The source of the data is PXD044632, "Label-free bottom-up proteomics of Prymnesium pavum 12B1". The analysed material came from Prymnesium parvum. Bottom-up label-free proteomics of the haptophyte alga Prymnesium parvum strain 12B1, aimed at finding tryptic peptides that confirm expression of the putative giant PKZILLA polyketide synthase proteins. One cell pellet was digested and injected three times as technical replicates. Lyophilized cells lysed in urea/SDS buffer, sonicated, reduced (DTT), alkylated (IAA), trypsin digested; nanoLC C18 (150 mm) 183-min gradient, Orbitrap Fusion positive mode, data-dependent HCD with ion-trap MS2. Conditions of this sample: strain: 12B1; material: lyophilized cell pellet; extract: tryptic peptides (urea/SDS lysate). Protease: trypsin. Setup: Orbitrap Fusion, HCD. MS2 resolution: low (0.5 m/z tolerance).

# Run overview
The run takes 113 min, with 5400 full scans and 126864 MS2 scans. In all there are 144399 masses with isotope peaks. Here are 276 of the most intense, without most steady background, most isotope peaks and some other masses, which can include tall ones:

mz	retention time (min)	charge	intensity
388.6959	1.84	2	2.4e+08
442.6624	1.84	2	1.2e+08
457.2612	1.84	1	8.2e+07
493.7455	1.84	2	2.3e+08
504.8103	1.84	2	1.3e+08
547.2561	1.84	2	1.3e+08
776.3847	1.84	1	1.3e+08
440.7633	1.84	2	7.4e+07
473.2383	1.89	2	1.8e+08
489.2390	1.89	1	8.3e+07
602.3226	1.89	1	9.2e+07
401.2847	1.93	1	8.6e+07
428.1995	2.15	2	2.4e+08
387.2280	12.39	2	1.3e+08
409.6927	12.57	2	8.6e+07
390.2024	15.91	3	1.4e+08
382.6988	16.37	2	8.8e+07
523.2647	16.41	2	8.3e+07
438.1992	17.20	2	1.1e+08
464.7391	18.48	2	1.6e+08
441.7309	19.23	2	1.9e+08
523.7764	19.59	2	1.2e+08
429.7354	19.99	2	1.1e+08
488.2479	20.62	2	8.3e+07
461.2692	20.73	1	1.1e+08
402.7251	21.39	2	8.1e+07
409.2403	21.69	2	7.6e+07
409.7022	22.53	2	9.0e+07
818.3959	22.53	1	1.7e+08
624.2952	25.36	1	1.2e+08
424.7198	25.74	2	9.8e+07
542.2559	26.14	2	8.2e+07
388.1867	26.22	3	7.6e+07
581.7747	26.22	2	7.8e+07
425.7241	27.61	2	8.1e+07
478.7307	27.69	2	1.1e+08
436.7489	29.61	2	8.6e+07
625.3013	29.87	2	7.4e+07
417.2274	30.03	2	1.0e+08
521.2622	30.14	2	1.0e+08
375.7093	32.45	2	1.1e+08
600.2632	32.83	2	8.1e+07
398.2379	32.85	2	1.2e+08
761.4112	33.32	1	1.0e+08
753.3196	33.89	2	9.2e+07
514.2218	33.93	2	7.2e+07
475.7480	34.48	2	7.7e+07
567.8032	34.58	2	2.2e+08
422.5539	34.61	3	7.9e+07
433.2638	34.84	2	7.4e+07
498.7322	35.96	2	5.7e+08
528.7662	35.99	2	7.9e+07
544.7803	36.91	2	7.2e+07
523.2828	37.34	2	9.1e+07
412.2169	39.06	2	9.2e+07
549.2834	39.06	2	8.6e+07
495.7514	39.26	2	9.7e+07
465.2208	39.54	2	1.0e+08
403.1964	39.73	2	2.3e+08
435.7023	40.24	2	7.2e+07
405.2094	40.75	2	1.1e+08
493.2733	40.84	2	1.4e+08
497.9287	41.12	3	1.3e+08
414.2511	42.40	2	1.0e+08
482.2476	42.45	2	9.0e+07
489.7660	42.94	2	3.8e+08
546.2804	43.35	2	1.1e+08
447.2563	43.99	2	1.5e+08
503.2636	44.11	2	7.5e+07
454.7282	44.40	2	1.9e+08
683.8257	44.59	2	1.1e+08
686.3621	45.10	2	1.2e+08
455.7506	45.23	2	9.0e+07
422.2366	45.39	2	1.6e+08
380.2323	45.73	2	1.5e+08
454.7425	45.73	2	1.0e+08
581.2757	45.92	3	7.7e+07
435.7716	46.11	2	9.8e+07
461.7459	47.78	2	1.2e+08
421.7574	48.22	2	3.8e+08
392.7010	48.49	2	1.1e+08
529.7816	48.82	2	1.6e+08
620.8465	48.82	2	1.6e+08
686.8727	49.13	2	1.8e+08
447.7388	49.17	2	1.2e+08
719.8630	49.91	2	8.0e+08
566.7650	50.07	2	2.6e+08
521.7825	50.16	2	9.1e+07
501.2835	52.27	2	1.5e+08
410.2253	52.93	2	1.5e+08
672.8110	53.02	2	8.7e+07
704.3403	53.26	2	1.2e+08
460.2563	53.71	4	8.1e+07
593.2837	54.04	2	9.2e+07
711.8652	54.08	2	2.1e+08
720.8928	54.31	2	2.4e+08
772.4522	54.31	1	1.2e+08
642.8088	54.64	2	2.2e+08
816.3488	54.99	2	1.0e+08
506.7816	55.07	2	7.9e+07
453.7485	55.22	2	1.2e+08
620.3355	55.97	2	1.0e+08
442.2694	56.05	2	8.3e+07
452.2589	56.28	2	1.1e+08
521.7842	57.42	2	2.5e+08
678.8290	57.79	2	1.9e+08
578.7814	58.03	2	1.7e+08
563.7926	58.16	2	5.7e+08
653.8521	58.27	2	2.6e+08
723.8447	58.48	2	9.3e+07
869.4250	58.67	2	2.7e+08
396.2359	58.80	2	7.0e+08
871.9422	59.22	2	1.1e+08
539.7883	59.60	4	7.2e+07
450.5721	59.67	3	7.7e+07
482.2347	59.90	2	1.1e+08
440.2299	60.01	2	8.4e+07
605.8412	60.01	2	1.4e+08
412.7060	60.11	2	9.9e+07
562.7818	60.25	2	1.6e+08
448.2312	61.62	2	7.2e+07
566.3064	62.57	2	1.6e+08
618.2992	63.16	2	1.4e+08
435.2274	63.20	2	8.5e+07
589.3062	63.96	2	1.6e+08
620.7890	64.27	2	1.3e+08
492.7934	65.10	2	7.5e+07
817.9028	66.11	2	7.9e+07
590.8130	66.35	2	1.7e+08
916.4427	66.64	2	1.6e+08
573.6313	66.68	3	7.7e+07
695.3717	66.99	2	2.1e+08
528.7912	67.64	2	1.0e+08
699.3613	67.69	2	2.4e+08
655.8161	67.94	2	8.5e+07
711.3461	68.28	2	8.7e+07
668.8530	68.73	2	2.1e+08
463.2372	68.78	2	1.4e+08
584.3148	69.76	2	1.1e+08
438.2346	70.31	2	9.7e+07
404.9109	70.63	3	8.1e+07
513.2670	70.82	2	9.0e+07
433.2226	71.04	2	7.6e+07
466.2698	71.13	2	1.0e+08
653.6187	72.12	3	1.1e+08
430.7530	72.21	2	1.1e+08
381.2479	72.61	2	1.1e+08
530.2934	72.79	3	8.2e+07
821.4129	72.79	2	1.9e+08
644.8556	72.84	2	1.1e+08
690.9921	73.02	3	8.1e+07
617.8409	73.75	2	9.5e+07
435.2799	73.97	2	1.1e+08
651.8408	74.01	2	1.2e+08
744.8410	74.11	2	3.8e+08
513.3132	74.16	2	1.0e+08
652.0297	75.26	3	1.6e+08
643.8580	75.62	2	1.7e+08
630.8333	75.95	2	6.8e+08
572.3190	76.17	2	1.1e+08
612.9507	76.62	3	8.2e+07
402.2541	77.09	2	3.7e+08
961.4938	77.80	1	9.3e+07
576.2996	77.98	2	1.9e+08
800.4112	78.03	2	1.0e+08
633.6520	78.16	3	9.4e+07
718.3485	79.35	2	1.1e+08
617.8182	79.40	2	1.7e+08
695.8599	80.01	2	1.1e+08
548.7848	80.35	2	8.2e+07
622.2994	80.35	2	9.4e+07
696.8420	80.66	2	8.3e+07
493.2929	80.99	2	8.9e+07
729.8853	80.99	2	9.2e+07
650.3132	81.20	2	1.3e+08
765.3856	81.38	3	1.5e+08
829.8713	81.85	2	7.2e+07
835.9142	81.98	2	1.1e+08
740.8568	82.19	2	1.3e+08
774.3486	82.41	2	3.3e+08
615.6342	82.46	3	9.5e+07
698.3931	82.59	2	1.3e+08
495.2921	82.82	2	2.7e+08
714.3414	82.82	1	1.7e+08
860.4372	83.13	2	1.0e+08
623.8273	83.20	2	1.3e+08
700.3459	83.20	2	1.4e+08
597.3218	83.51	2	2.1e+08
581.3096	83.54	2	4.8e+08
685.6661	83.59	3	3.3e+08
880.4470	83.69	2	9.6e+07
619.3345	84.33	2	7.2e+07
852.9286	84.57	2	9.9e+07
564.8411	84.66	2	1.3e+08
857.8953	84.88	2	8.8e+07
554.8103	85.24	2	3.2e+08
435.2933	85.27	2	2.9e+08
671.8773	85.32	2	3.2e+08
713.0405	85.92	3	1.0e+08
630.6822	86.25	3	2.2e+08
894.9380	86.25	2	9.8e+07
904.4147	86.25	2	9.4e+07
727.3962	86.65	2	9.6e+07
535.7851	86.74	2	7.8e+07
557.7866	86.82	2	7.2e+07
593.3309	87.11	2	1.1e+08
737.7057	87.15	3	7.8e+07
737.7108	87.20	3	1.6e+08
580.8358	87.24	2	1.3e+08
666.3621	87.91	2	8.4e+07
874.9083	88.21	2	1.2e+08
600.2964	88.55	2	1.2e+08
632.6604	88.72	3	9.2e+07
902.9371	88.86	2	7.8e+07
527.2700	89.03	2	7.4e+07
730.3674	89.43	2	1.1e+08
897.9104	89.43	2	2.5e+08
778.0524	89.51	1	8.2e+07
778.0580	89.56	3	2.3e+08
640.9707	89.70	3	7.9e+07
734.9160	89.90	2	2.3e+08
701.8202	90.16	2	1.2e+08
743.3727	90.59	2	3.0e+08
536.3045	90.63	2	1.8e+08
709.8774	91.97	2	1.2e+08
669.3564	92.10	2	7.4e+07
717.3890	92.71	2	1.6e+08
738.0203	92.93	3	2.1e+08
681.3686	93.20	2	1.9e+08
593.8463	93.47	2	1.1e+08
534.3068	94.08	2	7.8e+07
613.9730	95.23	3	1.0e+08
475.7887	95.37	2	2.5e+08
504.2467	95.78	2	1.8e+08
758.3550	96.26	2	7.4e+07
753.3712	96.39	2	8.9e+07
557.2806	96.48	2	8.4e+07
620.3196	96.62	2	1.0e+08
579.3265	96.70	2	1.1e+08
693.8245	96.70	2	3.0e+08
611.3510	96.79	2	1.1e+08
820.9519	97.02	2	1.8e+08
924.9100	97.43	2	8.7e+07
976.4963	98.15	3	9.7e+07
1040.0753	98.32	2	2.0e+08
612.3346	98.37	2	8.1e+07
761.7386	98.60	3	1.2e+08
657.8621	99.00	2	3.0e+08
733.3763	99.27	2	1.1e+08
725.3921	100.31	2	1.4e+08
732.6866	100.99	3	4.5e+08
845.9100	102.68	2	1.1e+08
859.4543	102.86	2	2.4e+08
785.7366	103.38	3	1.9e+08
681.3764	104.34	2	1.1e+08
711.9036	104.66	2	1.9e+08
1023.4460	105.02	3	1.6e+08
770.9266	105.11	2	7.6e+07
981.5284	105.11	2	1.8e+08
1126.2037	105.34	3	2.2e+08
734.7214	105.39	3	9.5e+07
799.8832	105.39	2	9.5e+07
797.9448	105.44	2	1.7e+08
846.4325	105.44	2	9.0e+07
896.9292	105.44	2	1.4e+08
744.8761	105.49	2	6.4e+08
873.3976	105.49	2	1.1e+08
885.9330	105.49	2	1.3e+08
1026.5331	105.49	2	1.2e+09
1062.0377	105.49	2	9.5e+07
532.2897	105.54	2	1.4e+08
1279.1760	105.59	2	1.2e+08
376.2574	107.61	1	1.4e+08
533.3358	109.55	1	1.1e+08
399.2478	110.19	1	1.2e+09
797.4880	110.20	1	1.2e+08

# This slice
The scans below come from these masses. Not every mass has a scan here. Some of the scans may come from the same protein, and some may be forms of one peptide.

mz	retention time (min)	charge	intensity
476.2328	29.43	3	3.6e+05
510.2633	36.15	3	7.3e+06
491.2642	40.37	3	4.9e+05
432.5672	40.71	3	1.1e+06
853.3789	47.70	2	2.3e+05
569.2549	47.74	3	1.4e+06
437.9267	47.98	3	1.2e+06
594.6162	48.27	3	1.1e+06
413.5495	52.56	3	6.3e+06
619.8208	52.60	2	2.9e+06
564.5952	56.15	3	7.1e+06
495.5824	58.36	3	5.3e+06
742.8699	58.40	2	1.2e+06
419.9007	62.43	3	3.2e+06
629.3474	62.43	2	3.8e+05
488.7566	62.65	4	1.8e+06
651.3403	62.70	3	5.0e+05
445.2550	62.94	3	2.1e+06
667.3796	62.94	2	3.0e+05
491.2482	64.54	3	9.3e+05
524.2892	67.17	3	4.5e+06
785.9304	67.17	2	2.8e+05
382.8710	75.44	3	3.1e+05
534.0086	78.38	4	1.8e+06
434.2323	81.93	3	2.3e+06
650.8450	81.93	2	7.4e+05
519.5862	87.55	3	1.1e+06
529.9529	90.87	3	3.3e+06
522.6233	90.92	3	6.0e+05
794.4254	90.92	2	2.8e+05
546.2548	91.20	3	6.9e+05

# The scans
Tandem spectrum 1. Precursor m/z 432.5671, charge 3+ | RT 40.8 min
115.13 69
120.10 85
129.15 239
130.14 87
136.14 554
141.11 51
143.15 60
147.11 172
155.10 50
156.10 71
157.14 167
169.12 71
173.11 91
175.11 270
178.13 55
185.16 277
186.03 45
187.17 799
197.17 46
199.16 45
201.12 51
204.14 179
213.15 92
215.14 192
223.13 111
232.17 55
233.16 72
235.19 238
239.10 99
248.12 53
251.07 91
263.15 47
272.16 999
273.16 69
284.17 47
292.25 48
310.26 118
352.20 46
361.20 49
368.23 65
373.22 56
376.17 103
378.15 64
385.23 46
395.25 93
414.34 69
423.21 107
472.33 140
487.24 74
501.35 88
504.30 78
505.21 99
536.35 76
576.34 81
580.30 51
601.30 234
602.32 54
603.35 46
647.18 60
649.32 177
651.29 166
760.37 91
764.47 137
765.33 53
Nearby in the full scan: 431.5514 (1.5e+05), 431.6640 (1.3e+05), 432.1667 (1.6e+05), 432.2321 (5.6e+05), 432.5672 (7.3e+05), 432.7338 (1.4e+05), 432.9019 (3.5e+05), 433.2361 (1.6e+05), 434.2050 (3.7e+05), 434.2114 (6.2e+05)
Proposed sequence: LATHILAAEGDGK
Probability: 99%
Not ruled out: none found
Assignments: 129.15 y1-H2O, 147.11 y1, 157.14 a2, 185.16 b2, 187.17 y2-NH3, 204.14 y2, 376.17 y4, 395.25 a4 or y12(3+), 423.21 b4, 487.24 y5-H2O, 505.21 y5, 536.35 b5, 576.34 y6, 649.32 b6, 760.37 y8

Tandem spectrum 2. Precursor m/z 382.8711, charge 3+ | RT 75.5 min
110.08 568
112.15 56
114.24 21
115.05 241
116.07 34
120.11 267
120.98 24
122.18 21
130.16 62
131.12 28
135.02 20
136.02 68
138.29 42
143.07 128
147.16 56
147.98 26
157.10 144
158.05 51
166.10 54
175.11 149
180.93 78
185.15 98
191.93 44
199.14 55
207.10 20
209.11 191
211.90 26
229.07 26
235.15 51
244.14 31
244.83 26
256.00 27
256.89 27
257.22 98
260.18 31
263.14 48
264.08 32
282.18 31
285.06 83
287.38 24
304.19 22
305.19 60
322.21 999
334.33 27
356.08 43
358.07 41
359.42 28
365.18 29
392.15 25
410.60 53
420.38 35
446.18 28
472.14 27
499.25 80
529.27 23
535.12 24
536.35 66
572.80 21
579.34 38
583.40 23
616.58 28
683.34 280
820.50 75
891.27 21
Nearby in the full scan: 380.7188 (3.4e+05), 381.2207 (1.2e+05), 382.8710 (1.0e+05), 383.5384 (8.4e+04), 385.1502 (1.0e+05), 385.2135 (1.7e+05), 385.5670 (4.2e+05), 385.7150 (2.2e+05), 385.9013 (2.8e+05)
Proposed sequence: AALAHFVDFR
Probability: 99%
Not ruled out: none found
Assignments: 110.08 imm H, 115.05 a2, 120.11 imm F, 143.07 b2, 157.10 y1-H2O, 175.11 y1, 304.19 y2-H2O, 305.19 y2-NH3, 322.21 y2, 536.35 y4, 683.34 y5, 820.50 y6

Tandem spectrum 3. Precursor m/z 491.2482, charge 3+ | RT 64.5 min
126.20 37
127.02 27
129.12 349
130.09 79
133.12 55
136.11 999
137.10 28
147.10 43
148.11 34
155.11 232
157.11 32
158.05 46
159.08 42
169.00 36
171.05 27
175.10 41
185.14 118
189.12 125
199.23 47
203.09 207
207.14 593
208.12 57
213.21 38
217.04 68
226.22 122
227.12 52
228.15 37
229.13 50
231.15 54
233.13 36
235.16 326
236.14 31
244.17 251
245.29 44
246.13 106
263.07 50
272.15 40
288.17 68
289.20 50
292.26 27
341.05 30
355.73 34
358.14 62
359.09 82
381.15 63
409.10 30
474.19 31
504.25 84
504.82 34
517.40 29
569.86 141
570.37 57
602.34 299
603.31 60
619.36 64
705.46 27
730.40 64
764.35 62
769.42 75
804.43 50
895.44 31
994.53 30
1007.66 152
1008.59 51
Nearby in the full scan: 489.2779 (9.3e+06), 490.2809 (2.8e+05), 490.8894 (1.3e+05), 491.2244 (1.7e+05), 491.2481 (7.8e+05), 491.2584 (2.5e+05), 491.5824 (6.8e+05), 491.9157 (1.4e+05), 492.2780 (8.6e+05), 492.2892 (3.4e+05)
Proposed sequence: AYVMGGYKPFNPK
Probability: 99%
Not ruled out: none found
Assignments: 129.12 y1-H2O, 136.11 imm Y, 147.10 y1, 207.14 a2, 226.22 y2-H2O, 235.16 b2, 244.17 y2, 358.14 y3, 504.25 y9(2+) or b5-H2O, 569.86 y10(2+), 602.34 y5, 603.31 y5 M+1, 619.36 y11(2+), 730.40 y6, 1007.66 y9, 1008.59 y9 M+1

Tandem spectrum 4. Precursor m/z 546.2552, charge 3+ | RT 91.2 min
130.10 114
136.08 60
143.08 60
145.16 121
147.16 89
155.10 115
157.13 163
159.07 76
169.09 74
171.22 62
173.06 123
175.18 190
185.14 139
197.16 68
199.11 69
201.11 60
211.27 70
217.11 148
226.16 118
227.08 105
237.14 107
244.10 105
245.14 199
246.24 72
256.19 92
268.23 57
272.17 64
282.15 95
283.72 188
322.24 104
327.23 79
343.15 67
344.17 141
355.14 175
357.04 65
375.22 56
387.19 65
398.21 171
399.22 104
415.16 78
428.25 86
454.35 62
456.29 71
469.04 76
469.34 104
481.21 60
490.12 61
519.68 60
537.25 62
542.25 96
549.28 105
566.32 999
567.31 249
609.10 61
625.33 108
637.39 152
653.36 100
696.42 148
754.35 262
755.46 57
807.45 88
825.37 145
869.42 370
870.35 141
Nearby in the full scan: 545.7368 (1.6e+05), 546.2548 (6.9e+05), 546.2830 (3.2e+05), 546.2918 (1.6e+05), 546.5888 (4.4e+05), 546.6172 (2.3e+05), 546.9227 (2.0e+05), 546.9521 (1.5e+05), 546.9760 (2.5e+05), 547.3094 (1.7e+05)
Proposed sequence: FLHGSPDDMAPFFR
Probability: 99%
Not ruled out: none found
Assignments: 157.13 y1-H2O, 175.18 y1, 283.72 y4(2+), 322.24 y2, 398.21 b3, 469.34 y3, 542.25 b5, 549.28 y4-NH3, 566.32 y4, 567.31 y4 M+1, 637.39 y5, 754.35 b7, 755.46 b7 M+1, 869.42 b8, 870.35 b8 M+1

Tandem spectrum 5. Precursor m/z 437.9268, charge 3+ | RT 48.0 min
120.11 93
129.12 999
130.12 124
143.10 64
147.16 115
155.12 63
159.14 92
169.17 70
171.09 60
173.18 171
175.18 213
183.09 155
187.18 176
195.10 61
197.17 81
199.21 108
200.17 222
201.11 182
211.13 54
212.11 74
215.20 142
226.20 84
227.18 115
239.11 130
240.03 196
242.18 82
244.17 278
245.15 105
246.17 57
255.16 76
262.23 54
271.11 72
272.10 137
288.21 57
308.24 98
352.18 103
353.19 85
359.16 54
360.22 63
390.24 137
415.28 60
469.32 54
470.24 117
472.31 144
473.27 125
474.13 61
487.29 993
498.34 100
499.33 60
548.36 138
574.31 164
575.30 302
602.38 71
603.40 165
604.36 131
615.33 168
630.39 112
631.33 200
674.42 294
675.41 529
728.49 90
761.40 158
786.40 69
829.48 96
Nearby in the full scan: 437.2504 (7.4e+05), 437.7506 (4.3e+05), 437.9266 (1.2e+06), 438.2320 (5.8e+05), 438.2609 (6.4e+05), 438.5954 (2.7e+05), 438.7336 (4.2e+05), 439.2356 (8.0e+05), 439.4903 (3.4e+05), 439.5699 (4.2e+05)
Proposed sequence: QQLLTLKPTNR
Probability: 99%
Not ruled out: none found
Assignments: 129.12 b2(2+), 175.18 y1, 239.11 b2-H2O, 240.03 b2-NH3, 308.24 y5(2+), 352.18 b3-H2O, 390.24 y3, 415.28 y7(2+), 469.32 y4-H2O, 470.24 y4-NH3, 487.29 y4, 615.33 y5, 728.49 y6, 829.48 y7

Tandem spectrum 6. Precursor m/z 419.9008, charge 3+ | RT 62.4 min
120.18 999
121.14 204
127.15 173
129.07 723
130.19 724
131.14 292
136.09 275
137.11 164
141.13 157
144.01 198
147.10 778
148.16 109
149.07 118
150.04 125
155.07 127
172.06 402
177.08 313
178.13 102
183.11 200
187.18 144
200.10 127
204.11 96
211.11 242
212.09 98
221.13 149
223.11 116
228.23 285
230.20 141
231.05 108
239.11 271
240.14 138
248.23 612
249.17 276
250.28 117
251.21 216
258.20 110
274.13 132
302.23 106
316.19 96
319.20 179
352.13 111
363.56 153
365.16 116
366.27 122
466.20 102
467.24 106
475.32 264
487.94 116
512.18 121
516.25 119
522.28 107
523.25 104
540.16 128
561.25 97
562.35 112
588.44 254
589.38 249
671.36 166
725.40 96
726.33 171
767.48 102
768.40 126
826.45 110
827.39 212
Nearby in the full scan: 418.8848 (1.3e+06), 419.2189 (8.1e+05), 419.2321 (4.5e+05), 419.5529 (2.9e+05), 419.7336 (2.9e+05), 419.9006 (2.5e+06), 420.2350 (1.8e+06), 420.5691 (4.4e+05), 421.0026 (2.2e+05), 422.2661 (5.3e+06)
Proposed sequence: INGFTHLNLTK
Probability: 99%
Not ruled out: none found
Assignments: 120.18 imm F, 129.07 y1-H2O, 147.10 y1, 211.11 b2-NH3, 228.23 b2, 230.20 y2-H2O, 248.23 y2, 363.56 y6(2+), 475.32 y4, 588.44 y5, 725.40 y6, 826.45 y7

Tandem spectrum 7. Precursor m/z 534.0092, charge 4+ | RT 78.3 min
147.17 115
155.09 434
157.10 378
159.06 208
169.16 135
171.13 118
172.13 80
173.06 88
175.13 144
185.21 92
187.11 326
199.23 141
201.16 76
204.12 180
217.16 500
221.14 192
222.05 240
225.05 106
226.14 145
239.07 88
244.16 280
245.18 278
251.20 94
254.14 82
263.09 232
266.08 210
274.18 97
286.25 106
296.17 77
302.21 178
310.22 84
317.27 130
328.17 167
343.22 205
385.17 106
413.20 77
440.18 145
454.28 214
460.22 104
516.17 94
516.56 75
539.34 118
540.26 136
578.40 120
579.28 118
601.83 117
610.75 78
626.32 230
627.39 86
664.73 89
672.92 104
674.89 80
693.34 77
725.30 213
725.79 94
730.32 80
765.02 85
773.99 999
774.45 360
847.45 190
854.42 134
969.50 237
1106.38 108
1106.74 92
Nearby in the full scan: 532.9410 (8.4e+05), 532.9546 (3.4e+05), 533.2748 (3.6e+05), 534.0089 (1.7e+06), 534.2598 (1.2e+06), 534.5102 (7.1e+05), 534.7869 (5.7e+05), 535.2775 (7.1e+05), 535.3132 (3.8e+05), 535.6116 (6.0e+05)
Proposed sequence: VGEGPFPTELHDEVGDHLGK
Probability: 99%
Not ruled out: none found
Assignments: 147.17 y1, 157.10 b2, 187.11 y2-NH3, 204.12 y2, 286.25 b3, 317.27 y3, 343.22 b4, 440.18 b5, 454.28 y4, 516.56 y14(3+), 626.32 y6, 627.39 y6 M+1, 674.89 y12(2+), 725.30 y7 or y13(2+), 773.99 y14(2+), 847.45 y15(2+), 854.42 y8, 969.50 y9, 1106.38 y10

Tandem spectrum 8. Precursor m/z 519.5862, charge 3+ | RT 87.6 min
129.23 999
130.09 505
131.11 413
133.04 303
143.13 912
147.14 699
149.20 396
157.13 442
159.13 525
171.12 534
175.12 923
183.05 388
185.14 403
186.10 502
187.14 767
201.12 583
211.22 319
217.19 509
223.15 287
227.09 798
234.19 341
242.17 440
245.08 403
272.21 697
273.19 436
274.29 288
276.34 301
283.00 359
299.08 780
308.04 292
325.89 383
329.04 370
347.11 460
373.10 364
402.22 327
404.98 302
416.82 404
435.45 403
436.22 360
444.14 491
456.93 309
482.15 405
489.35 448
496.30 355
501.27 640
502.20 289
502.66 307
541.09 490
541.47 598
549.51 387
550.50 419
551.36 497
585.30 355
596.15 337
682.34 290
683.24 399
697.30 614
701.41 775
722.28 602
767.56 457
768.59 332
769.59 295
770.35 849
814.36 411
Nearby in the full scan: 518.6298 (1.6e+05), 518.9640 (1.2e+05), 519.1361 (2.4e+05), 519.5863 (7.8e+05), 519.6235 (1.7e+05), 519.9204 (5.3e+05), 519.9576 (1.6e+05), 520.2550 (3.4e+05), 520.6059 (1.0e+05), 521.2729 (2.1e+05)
Proposed sequence: not identified

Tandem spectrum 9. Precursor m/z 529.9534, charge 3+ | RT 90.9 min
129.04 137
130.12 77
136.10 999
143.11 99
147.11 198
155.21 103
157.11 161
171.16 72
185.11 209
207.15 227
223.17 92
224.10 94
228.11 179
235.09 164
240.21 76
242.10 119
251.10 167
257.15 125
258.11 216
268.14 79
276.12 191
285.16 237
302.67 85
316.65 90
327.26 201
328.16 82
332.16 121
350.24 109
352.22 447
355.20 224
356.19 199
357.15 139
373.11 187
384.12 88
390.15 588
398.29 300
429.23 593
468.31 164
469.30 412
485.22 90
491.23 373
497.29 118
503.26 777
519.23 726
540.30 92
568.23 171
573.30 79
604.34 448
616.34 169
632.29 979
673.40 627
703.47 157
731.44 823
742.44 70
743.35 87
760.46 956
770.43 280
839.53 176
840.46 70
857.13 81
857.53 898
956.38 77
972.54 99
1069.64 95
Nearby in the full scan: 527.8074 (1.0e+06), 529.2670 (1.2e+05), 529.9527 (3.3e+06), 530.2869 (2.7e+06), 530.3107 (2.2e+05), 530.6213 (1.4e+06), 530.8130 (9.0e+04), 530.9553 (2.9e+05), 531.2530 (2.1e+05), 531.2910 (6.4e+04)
Proposed sequence: YAFHLVPSGILNEK
Probability: 99%
Not ruled out: none found
Assignments: 136.10 imm Y, 147.11 y1, 207.15 a2, 235.09 b2, 258.11 y2-H2O, 276.12 y2, 316.65 b5(2+), 390.15 y3, 429.23 y8(2+), 485.22 y4-H2O, 491.23 a4, 503.26 y4, 519.23 b4, 604.34 y11(2+), 616.34 y5, 632.29 b5, 673.40 y6, 731.44 b6, 742.44 y7-H2O, 743.35 y7-NH3, 760.46 y7, 857.53 y8, 956.38 y9, 972.54 b9, 1069.64 y10

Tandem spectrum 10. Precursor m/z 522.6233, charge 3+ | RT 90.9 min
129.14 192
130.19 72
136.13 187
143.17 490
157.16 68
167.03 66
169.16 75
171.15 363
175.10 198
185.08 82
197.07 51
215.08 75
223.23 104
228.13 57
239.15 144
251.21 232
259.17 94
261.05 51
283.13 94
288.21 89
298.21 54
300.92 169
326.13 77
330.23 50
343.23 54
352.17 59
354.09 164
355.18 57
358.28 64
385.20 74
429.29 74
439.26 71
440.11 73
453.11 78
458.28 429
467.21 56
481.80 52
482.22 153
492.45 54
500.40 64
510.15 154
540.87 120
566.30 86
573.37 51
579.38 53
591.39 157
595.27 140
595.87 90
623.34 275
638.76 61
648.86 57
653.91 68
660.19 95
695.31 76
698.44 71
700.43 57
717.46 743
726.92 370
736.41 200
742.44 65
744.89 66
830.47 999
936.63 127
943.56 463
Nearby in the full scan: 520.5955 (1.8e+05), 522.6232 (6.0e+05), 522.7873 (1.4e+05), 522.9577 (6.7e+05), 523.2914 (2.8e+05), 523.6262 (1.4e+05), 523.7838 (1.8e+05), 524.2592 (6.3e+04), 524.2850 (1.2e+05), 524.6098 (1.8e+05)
Proposed sequence: LGVDTHLLGSDGLLR
Probability: 99%
Not ruled out: none found
Assignments: 143.17 a2, 157.16 y1-H2O, 171.15 b2, 175.10 y1, 288.21 y2, 385.20 b4, 458.28 y4, 540.87 y10(2+), 573.37 y5, 591.39 y11(2+), 595.27 a6, 623.34 b6, 648.86 y12(2+), 698.44 y13(2+), 717.46 y7, 726.92 y14(2+), 736.41 b7, 830.47 y8, 943.56 y9

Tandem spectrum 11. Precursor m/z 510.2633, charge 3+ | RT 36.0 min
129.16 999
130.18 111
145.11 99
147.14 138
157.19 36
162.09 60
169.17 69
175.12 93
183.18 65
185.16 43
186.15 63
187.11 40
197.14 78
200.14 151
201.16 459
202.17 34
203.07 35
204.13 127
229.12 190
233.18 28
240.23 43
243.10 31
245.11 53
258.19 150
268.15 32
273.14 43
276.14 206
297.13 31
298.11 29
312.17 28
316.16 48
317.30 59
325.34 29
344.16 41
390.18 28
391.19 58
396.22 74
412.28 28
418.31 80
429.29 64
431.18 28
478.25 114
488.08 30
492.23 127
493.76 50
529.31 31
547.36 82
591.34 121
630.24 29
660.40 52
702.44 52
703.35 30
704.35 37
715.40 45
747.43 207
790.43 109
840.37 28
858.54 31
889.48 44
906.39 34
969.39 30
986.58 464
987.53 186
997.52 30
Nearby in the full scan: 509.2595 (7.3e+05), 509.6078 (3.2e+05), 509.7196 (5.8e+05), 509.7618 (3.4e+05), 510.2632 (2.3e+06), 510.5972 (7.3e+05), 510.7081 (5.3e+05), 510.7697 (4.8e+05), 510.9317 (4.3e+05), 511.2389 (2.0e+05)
Proposed sequence: VEDAKPVAQLSDEK
Probability: 99%
Not ruled out: none found
Assignments: 129.16 y1-H2O, 147.14 y1, 201.16 a2, 229.12 b2, 258.19 y2-H2O, 276.14 y2, 316.16 a3, 344.16 b3, 391.19 y3, 478.25 y4, 493.76 y9(2+), 591.34 y5, 715.40 y13(2+), 790.43 y7, 889.48 y8, 986.58 y9, 987.53 y9 M+1

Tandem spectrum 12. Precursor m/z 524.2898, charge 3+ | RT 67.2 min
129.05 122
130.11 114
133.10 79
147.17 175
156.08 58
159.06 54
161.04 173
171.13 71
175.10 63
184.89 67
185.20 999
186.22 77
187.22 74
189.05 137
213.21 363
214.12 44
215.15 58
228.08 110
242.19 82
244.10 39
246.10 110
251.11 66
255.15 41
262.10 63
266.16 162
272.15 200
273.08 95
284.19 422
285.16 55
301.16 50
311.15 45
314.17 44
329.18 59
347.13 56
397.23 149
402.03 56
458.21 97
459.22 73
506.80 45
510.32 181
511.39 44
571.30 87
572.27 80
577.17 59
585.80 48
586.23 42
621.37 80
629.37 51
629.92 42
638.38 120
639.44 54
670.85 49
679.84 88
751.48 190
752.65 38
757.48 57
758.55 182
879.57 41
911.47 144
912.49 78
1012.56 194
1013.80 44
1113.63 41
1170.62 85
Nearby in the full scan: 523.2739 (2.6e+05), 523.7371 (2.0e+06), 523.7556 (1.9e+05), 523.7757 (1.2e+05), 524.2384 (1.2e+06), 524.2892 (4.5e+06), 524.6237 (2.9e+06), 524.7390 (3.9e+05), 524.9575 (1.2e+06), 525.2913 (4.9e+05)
Proposed sequence: VLTSGTTC[+57.0215]LQLIHK
Probability: 99%
Not ruled out: none found
Assignments: 129.05 y1-H2O, 147.17 y1, 185.20 a2, 213.21 b2, 266.16 y2-H2O, 284.19 y2, 314.17 b3, 397.23 y3, 458.21 b5, 506.80 y8(2+), 510.32 y4, 511.39 y4 M+1, 585.80 y10(2+), 621.37 y5-NH3, 629.37 y11(2+), 638.38 y5, 639.44 y5 M+1, 670.85 y12-H2O(2+), 679.84 y12(2+), 751.48 y6, 752.65 y6 M+1, 911.47 y7, 912.49 y7 M+1, 1012.56 y8, 1113.63 y9, 1170.62 y10

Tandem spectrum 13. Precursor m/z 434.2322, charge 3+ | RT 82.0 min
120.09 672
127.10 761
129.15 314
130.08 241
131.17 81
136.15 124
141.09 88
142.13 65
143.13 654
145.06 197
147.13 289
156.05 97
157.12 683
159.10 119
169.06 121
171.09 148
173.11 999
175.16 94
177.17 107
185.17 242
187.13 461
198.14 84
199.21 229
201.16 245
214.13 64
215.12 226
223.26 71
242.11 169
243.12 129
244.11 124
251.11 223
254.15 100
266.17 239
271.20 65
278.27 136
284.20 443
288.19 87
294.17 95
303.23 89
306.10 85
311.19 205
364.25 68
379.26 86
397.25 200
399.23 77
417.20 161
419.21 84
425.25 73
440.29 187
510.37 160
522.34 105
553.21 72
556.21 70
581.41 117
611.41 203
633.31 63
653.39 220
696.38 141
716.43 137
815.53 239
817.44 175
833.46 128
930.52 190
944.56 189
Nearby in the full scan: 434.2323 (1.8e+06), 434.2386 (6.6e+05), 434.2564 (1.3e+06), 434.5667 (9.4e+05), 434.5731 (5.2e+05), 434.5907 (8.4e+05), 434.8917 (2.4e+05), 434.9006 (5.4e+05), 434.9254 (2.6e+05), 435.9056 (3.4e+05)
Proposed sequence: GDAIEGFTLLHK
Probability: 99%
Not ruled out: none found
Assignments: 120.09 imm F, 129.15 y1-H2O, 145.06 a2, 147.13 y1, 173.11 b2, 199.21 y3(2+), 266.17 y2-H2O, 284.20 y2, 379.26 y3-H2O, 397.25 y3, 399.23 y7-H2O(2+), 510.37 y4, 611.41 y5, 815.53 y7, 944.56 y8

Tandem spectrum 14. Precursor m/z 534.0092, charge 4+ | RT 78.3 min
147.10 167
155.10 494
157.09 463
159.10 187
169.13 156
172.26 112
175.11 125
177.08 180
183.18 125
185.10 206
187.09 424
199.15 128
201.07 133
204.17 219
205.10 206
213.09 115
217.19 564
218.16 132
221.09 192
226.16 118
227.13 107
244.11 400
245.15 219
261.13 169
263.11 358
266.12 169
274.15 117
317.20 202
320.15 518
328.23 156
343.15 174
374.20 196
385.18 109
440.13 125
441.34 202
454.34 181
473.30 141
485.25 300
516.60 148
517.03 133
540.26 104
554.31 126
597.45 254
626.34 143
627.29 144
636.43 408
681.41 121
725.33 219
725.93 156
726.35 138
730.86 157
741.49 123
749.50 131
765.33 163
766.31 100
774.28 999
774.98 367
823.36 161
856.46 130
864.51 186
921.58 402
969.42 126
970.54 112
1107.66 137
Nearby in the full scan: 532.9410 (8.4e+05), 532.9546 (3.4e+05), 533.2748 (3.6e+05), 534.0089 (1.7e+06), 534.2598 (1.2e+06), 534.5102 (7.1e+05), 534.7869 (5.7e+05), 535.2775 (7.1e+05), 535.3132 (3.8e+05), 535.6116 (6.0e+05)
The same precursor as scan 7 and at about the same time. Shared peaks include scan 7's b5, y1, y2, y3, y4, y6, y9 and y14(2+).
Proposed sequence: VGEGPFPTELHDEVGDHLGK
Probability: 99%
Not ruled out: none found
Assignments: 147.10 y1, 157.09 b2, 159.10 y3(2+), 187.09 y2-NH3, 204.17 y2, 317.20 y3, 343.15 b4, 440.13 b5, 454.34 y4, 485.25 y9(2+), 626.34 y6, 725.33 y7 or y13(2+), 774.28 y14(2+), 969.42 y9

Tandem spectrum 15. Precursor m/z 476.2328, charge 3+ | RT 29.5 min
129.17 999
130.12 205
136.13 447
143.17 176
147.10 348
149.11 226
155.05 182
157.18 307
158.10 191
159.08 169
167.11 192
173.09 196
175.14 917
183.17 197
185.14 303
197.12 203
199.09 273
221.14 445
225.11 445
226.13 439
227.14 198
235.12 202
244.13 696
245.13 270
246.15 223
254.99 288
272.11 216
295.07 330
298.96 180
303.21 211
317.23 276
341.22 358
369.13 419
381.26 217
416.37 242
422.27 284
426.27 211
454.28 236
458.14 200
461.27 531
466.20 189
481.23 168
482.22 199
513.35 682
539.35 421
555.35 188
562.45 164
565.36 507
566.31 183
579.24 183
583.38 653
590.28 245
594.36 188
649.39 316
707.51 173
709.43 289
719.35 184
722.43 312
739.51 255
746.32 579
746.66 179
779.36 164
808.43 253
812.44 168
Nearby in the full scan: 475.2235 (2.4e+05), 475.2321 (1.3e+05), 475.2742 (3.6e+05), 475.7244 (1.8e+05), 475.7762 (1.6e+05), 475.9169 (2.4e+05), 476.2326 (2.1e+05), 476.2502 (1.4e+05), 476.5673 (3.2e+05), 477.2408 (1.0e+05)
Proposed sequence: ALSHGLEEESAQR
Probability: 99%
Not ruled out: none found
Assignments: 157.18 a2 or y1-H2O, 167.11 b2-H2O, 175.14 y1, 185.14 b2, 244.13 a3, 272.11 b3, 303.21 y2, 461.27 y4, 466.20 b5, 481.23 y8(2+), 579.24 b6, 590.28 y5, 719.35 y6

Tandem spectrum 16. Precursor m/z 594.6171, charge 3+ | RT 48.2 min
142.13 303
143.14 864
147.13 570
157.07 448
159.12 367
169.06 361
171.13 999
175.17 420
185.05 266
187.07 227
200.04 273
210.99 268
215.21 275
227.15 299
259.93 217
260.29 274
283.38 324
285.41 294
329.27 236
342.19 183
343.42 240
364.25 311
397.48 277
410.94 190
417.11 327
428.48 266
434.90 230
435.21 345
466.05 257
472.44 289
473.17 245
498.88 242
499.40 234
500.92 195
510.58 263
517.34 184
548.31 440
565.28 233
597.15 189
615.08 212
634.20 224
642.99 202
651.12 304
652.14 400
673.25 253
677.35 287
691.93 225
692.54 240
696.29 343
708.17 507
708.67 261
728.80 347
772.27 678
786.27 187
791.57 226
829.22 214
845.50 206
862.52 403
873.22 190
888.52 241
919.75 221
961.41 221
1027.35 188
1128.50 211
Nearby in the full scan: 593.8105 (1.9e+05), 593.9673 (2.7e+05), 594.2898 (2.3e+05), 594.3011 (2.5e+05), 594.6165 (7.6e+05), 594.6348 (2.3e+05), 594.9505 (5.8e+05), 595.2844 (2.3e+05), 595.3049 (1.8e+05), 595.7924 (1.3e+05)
Proposed sequence: no reliable match

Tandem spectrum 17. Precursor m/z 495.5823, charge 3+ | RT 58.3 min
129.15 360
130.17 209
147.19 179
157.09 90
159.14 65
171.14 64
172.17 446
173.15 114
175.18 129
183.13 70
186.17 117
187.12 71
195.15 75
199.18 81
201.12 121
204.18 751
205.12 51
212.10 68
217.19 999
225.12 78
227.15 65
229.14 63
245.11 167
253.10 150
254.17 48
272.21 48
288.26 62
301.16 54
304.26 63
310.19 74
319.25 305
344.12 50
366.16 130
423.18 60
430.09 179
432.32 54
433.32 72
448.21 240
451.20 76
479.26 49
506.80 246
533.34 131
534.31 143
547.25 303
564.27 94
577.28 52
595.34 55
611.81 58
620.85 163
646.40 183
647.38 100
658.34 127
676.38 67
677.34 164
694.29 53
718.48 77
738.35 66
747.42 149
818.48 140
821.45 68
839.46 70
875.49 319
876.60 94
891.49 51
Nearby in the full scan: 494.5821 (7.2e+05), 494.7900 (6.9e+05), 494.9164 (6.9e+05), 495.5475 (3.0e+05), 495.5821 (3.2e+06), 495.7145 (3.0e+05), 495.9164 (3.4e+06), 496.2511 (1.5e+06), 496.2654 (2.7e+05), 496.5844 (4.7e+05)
Proposed sequence: MLLDHGATVVEDGK
Probability: 99%
Not ruled out: none found
Assignments: 129.15 y1-H2O, 147.19 y1, 186.17 y2-H2O, 204.18 y2, 217.19 a2, 227.15 b2-H2O, 245.11 b2, 301.16 y3-H2O, 319.25 y3, 448.21 y4, 506.80 y10(2+), 547.25 y5, 564.27 y11(2+), 620.85 y12(2+), 646.40 y6, 647.38 y6 M+1, 677.34 y13(2+), 738.35 b7, 747.42 y7, 818.48 y8, 821.45 b8-H2O, 839.46 b8, 875.49 y9, 876.60 y9 M+1

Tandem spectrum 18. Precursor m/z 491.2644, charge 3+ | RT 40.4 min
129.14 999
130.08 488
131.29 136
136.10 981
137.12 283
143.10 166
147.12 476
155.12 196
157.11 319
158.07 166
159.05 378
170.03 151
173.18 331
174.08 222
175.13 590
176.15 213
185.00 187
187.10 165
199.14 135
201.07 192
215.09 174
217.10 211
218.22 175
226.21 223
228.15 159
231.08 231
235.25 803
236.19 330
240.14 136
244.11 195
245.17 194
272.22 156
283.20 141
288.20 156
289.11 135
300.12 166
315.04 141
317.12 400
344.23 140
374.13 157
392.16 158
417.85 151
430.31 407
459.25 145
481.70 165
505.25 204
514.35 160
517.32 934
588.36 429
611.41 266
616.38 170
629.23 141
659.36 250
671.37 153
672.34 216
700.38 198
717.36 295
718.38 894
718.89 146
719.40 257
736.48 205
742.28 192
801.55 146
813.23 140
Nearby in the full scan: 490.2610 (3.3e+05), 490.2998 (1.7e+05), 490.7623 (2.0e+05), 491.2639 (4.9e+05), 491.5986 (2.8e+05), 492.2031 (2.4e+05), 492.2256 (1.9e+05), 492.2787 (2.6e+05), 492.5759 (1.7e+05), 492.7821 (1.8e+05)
Proposed sequence: LAGEKGDAAAASLAAR
Probability: 98%
Not ruled out: none found
Assignments: 157.11 a2 or y1-H2O, 175.13 y1, 228.15 y2-H2O, 317.12 y3, 430.31 y4, 517.32 y5, 588.36 y6, 659.36 y7, 671.37 b7, 801.55 y9

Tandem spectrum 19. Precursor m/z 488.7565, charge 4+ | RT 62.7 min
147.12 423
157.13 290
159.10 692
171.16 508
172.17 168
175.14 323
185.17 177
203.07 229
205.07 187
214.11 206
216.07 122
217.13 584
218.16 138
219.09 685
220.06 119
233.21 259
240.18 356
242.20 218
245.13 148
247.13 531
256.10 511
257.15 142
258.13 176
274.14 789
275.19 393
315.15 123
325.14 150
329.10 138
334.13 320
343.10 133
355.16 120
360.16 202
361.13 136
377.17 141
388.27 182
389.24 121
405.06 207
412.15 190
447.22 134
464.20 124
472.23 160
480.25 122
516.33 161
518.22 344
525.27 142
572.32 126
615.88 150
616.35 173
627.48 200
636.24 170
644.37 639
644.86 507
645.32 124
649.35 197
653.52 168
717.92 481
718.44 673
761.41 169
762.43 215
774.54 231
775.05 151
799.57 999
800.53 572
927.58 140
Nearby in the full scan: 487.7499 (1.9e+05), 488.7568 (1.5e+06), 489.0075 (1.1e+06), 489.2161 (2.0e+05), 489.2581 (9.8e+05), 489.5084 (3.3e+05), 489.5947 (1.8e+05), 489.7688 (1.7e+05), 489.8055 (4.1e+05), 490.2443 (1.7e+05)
Proposed sequence: ASDMLFGSSEKPSVQLKK
Probability: 99%
Not ruled out: none found
Assignments: 147.12 y1, 159.10 b2, 256.10 b3-H2O, 274.14 b3, 275.19 y2, 377.17 a4, 388.27 y3, 405.06 b4, 516.33 y4, 518.22 b5, 572.32 y10(2+), 616.35 y11(2+), 644.37 y12(2+), 717.92 y13(2+), 799.57 y7, 800.53 y7 M+1, 927.58 y8

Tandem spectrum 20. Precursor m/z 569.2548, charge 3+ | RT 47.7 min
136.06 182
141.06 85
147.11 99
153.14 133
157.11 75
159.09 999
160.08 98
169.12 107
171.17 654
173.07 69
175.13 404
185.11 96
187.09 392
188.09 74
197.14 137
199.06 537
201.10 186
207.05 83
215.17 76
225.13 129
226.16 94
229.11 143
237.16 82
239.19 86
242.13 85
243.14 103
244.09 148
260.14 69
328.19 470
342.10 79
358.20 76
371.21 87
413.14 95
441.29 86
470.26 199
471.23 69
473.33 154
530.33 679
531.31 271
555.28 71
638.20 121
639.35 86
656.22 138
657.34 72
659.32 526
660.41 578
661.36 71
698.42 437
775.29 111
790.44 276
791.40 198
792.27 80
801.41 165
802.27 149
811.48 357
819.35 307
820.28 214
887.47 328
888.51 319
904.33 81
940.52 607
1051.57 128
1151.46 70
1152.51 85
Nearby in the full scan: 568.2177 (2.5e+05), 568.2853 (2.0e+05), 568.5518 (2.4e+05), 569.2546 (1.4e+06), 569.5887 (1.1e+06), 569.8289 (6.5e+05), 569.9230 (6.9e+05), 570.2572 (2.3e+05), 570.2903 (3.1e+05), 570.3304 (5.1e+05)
Proposed sequence: DAGSSHTYPMEGGQIR
Probability: 99%
Not ruled out: none found
Assignments: 136.06 imm Y, 157.11 y1-H2O, 159.09 a2, 169.12 b2-H2O, 175.13 y1, 187.09 b2, 237.16 y4(2+), 244.09 b3, 473.33 y4, 530.33 y5, 531.31 y5 M+1, 555.28 b6, 638.20 b7-H2O, 656.22 b7, 657.34 b7 M+1, 659.32 y6, 790.44 y7, 819.35 b8, 887.47 y8, 1151.46 y10

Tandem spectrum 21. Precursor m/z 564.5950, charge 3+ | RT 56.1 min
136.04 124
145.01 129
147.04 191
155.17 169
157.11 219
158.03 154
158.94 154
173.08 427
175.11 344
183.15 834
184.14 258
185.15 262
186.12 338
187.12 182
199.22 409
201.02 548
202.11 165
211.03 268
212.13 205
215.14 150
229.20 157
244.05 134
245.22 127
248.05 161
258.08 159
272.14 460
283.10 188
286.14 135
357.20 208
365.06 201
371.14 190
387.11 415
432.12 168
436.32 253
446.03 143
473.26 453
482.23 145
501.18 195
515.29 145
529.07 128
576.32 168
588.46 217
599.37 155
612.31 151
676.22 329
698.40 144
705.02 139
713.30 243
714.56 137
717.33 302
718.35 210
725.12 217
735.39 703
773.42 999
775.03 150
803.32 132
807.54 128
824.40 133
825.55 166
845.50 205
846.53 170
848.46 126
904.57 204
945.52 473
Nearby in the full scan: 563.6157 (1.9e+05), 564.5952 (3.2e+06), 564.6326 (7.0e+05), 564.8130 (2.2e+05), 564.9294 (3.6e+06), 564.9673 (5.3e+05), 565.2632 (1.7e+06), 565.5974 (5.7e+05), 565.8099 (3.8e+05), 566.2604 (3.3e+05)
Proposed sequence: no confident match

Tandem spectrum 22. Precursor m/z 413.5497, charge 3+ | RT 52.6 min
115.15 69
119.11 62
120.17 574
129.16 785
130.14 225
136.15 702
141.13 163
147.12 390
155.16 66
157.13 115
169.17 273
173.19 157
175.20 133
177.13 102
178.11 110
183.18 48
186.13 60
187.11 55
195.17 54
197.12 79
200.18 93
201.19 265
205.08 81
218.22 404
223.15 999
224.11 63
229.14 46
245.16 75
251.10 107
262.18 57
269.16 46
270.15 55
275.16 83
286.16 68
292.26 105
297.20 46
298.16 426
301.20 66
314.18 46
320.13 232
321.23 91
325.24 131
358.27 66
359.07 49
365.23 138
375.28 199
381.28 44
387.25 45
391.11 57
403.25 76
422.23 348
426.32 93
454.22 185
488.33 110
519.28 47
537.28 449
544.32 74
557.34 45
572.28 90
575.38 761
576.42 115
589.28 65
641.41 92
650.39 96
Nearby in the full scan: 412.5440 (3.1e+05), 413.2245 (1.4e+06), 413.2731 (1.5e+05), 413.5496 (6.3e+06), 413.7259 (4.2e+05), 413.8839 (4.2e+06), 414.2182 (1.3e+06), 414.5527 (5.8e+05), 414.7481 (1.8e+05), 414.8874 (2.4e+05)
Proposed sequence: YKPAEIDGFAK
Probability: 99%
Not ruled out: none found
Assignments: 120.17 imm F, 129.16 y1-H2O, 136.15 imm Y, 147.12 y1, 195.17 b3(2+), 200.18 y2-H2O, 218.22 y2, 269.16 y5(2+), 275.16 b2-NH3, 292.26 b2, 365.23 y3, 422.23 y4, 519.28 y5-H2O, 537.28 y5, 589.28 b5, 650.39 y6

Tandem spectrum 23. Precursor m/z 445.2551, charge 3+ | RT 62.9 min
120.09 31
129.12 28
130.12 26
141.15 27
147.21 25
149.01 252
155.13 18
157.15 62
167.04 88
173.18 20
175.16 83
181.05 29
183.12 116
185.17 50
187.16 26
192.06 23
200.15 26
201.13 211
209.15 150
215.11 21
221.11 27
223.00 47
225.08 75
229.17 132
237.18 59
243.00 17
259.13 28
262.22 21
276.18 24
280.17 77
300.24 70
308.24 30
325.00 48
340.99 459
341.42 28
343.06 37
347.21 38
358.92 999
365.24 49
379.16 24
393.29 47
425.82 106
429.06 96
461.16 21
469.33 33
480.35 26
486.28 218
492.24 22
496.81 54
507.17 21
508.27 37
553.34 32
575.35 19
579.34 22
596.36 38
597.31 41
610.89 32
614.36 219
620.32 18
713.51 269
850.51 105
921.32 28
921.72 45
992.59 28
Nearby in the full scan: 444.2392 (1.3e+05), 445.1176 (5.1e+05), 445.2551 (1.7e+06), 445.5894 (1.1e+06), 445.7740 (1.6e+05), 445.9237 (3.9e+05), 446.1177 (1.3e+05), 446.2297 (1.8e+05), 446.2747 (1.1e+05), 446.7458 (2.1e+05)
Proposed sequence: LDLAAHVQPITR
Probability: 99%
Not ruled out: none found
Assignments: 157.15 y1-H2O, 175.16 y1, 201.13 a2, 229.17 b2, 259.13 y2-NH3, 276.18 y2, 425.82 y7(2+), 469.33 y4-NH3, 486.28 y4, 496.81 y9(2+), 553.34 y10(2+), 596.36 y5-H2O, 610.89 y11(2+), 614.36 y5, 713.51 y6, 850.51 y7, 992.59 y9

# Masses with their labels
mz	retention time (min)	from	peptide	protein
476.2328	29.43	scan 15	ALSHGLEEESAQR	a variant or close relative of Calmodulin (A0AB34IZV6)
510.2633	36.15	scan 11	VEDAKPVAQLSDEK	Uncharacterized protein (A0AB34J4F5)
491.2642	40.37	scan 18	LAGEKGDAAAASLAAR	Aminotransferase class I/classII large domain-containing protein (A0AB34J8B1)
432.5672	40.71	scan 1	LATHILAAEGDGK	ABC transporter domain-containing protein (A0AB34JPB3)
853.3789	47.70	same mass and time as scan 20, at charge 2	DAGSSHTYPMEGGQIR	Translation initiation factor 5A C-terminal domain-containing protein (A0AB34IC86)
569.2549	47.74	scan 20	DAGSSHTYPMEGGQIR	Translation initiation factor 5A C-terminal domain-containing protein (A0AB34IC86)
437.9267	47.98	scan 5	QQLLTLKPTNR	Uncharacterized protein (A0AB34JS46)
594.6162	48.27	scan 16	not assigned	-
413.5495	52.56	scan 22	YKPAEIDGFAK	DUF6815 domain-containing protein (A0AB34JDR4)
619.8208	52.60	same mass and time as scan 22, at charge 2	YKPAEIDGFAK	DUF6815 domain-containing protein (A0AB34JDR4)
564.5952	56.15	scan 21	not assigned	-
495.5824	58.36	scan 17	MLLDHGATVVEDGK	Ankyrin repeat protein (A0AB34J4Q2)
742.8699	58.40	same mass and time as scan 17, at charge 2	MLLDHGATVVEDGK	Ankyrin repeat protein (A0AB34J4Q2)
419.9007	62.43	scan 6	INGFTHLNLTK	Adenylosuccinate synthetase (A0AB34JGV8)
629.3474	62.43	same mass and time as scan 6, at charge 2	INGFTHLNLTK	Adenylosuccinate synthetase (A0AB34JGV8)
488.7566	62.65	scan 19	ASDMLFGSSEKPSVQLKK	Uncharacterized protein (A0AB34JQK4)
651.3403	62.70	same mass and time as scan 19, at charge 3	ASDMLFGSSEKPSVQLKK	Uncharacterized protein (A0AB34JQK4)
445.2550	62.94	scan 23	LDLAAHVQPITR	RNA helicase (A0AB34K638)
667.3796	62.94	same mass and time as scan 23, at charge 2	LDLAAHVQPITR	RNA helicase (A0AB34K638)
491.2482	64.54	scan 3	AYVMGGYKPFNPK	Uncharacterized protein (A0AB34ICR4)
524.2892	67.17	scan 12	VLTSGTTC[+57.0215]LQLIHK	DUF6815 domain-containing protein (A0AB34JDR4)
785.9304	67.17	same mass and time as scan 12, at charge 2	VLTSGTTC[+57.0215]LQLIHK	DUF6815 domain-containing protein (A0AB34JDR4)
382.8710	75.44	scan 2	AALAHFVDFR	DNA topoisomerase (ATP-hydrolyzing) (A0AB34INT5)
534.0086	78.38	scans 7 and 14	VGEGPFPTELHDEVGDHLGK	Adenylosuccinate synthetase (A0AB34JGV8)
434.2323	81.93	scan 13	GDAIEGFTLLHK	Ankyrin repeat protein (A0AB34J4Q2)
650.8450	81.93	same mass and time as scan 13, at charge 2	GDAIEGFTLLHK	Ankyrin repeat protein (A0AB34J4Q2)
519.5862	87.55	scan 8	not assigned	-
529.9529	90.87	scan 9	YAFHLVPSGILNEK	Adenylosuccinate synthetase (A0AB34JGV8)
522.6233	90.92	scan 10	LGVDTHLLGSDGLLR	Leucine-rich repeat-containing protein 57 (A0AB34J1L5)
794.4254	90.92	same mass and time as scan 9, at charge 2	YAFHLVPSGILNEK	Adenylosuccinate synthetase (A0AB34JGV8)
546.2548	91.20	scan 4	FLHGSPDDMAPFFR	RNA helicase (A0AB34K638)

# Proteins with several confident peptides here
- Scans 4 and 23: 2 peptides of RNA helicase (AB1Y20_000349, A0AB34K638). These scans cover residues 1234-1245 and 1636-1649 of its 2193 residues.
- Scans 6, 7, 9 and 14: 3 peptides of Adenylosuccinate synthetase (AB1Y20_022630, A0AB34JGV8). These scans cover residues 109-122, 328-347 and 376-386 of its 479 residues.
- Scans 12 and 22: 2 peptides of DUF6815 domain-containing protein (AB1Y20_023403, A0AB34JDR4). These scans cover residues 332-345 and 549-559 of its 1337 residues.
- Scans 13 and 17: 2 peptides of Ankyrin repeat protein (AB1Y20_006282, A0AB34J4Q2). These scans cover residues 6-17 and 79-92 of its 214 residues.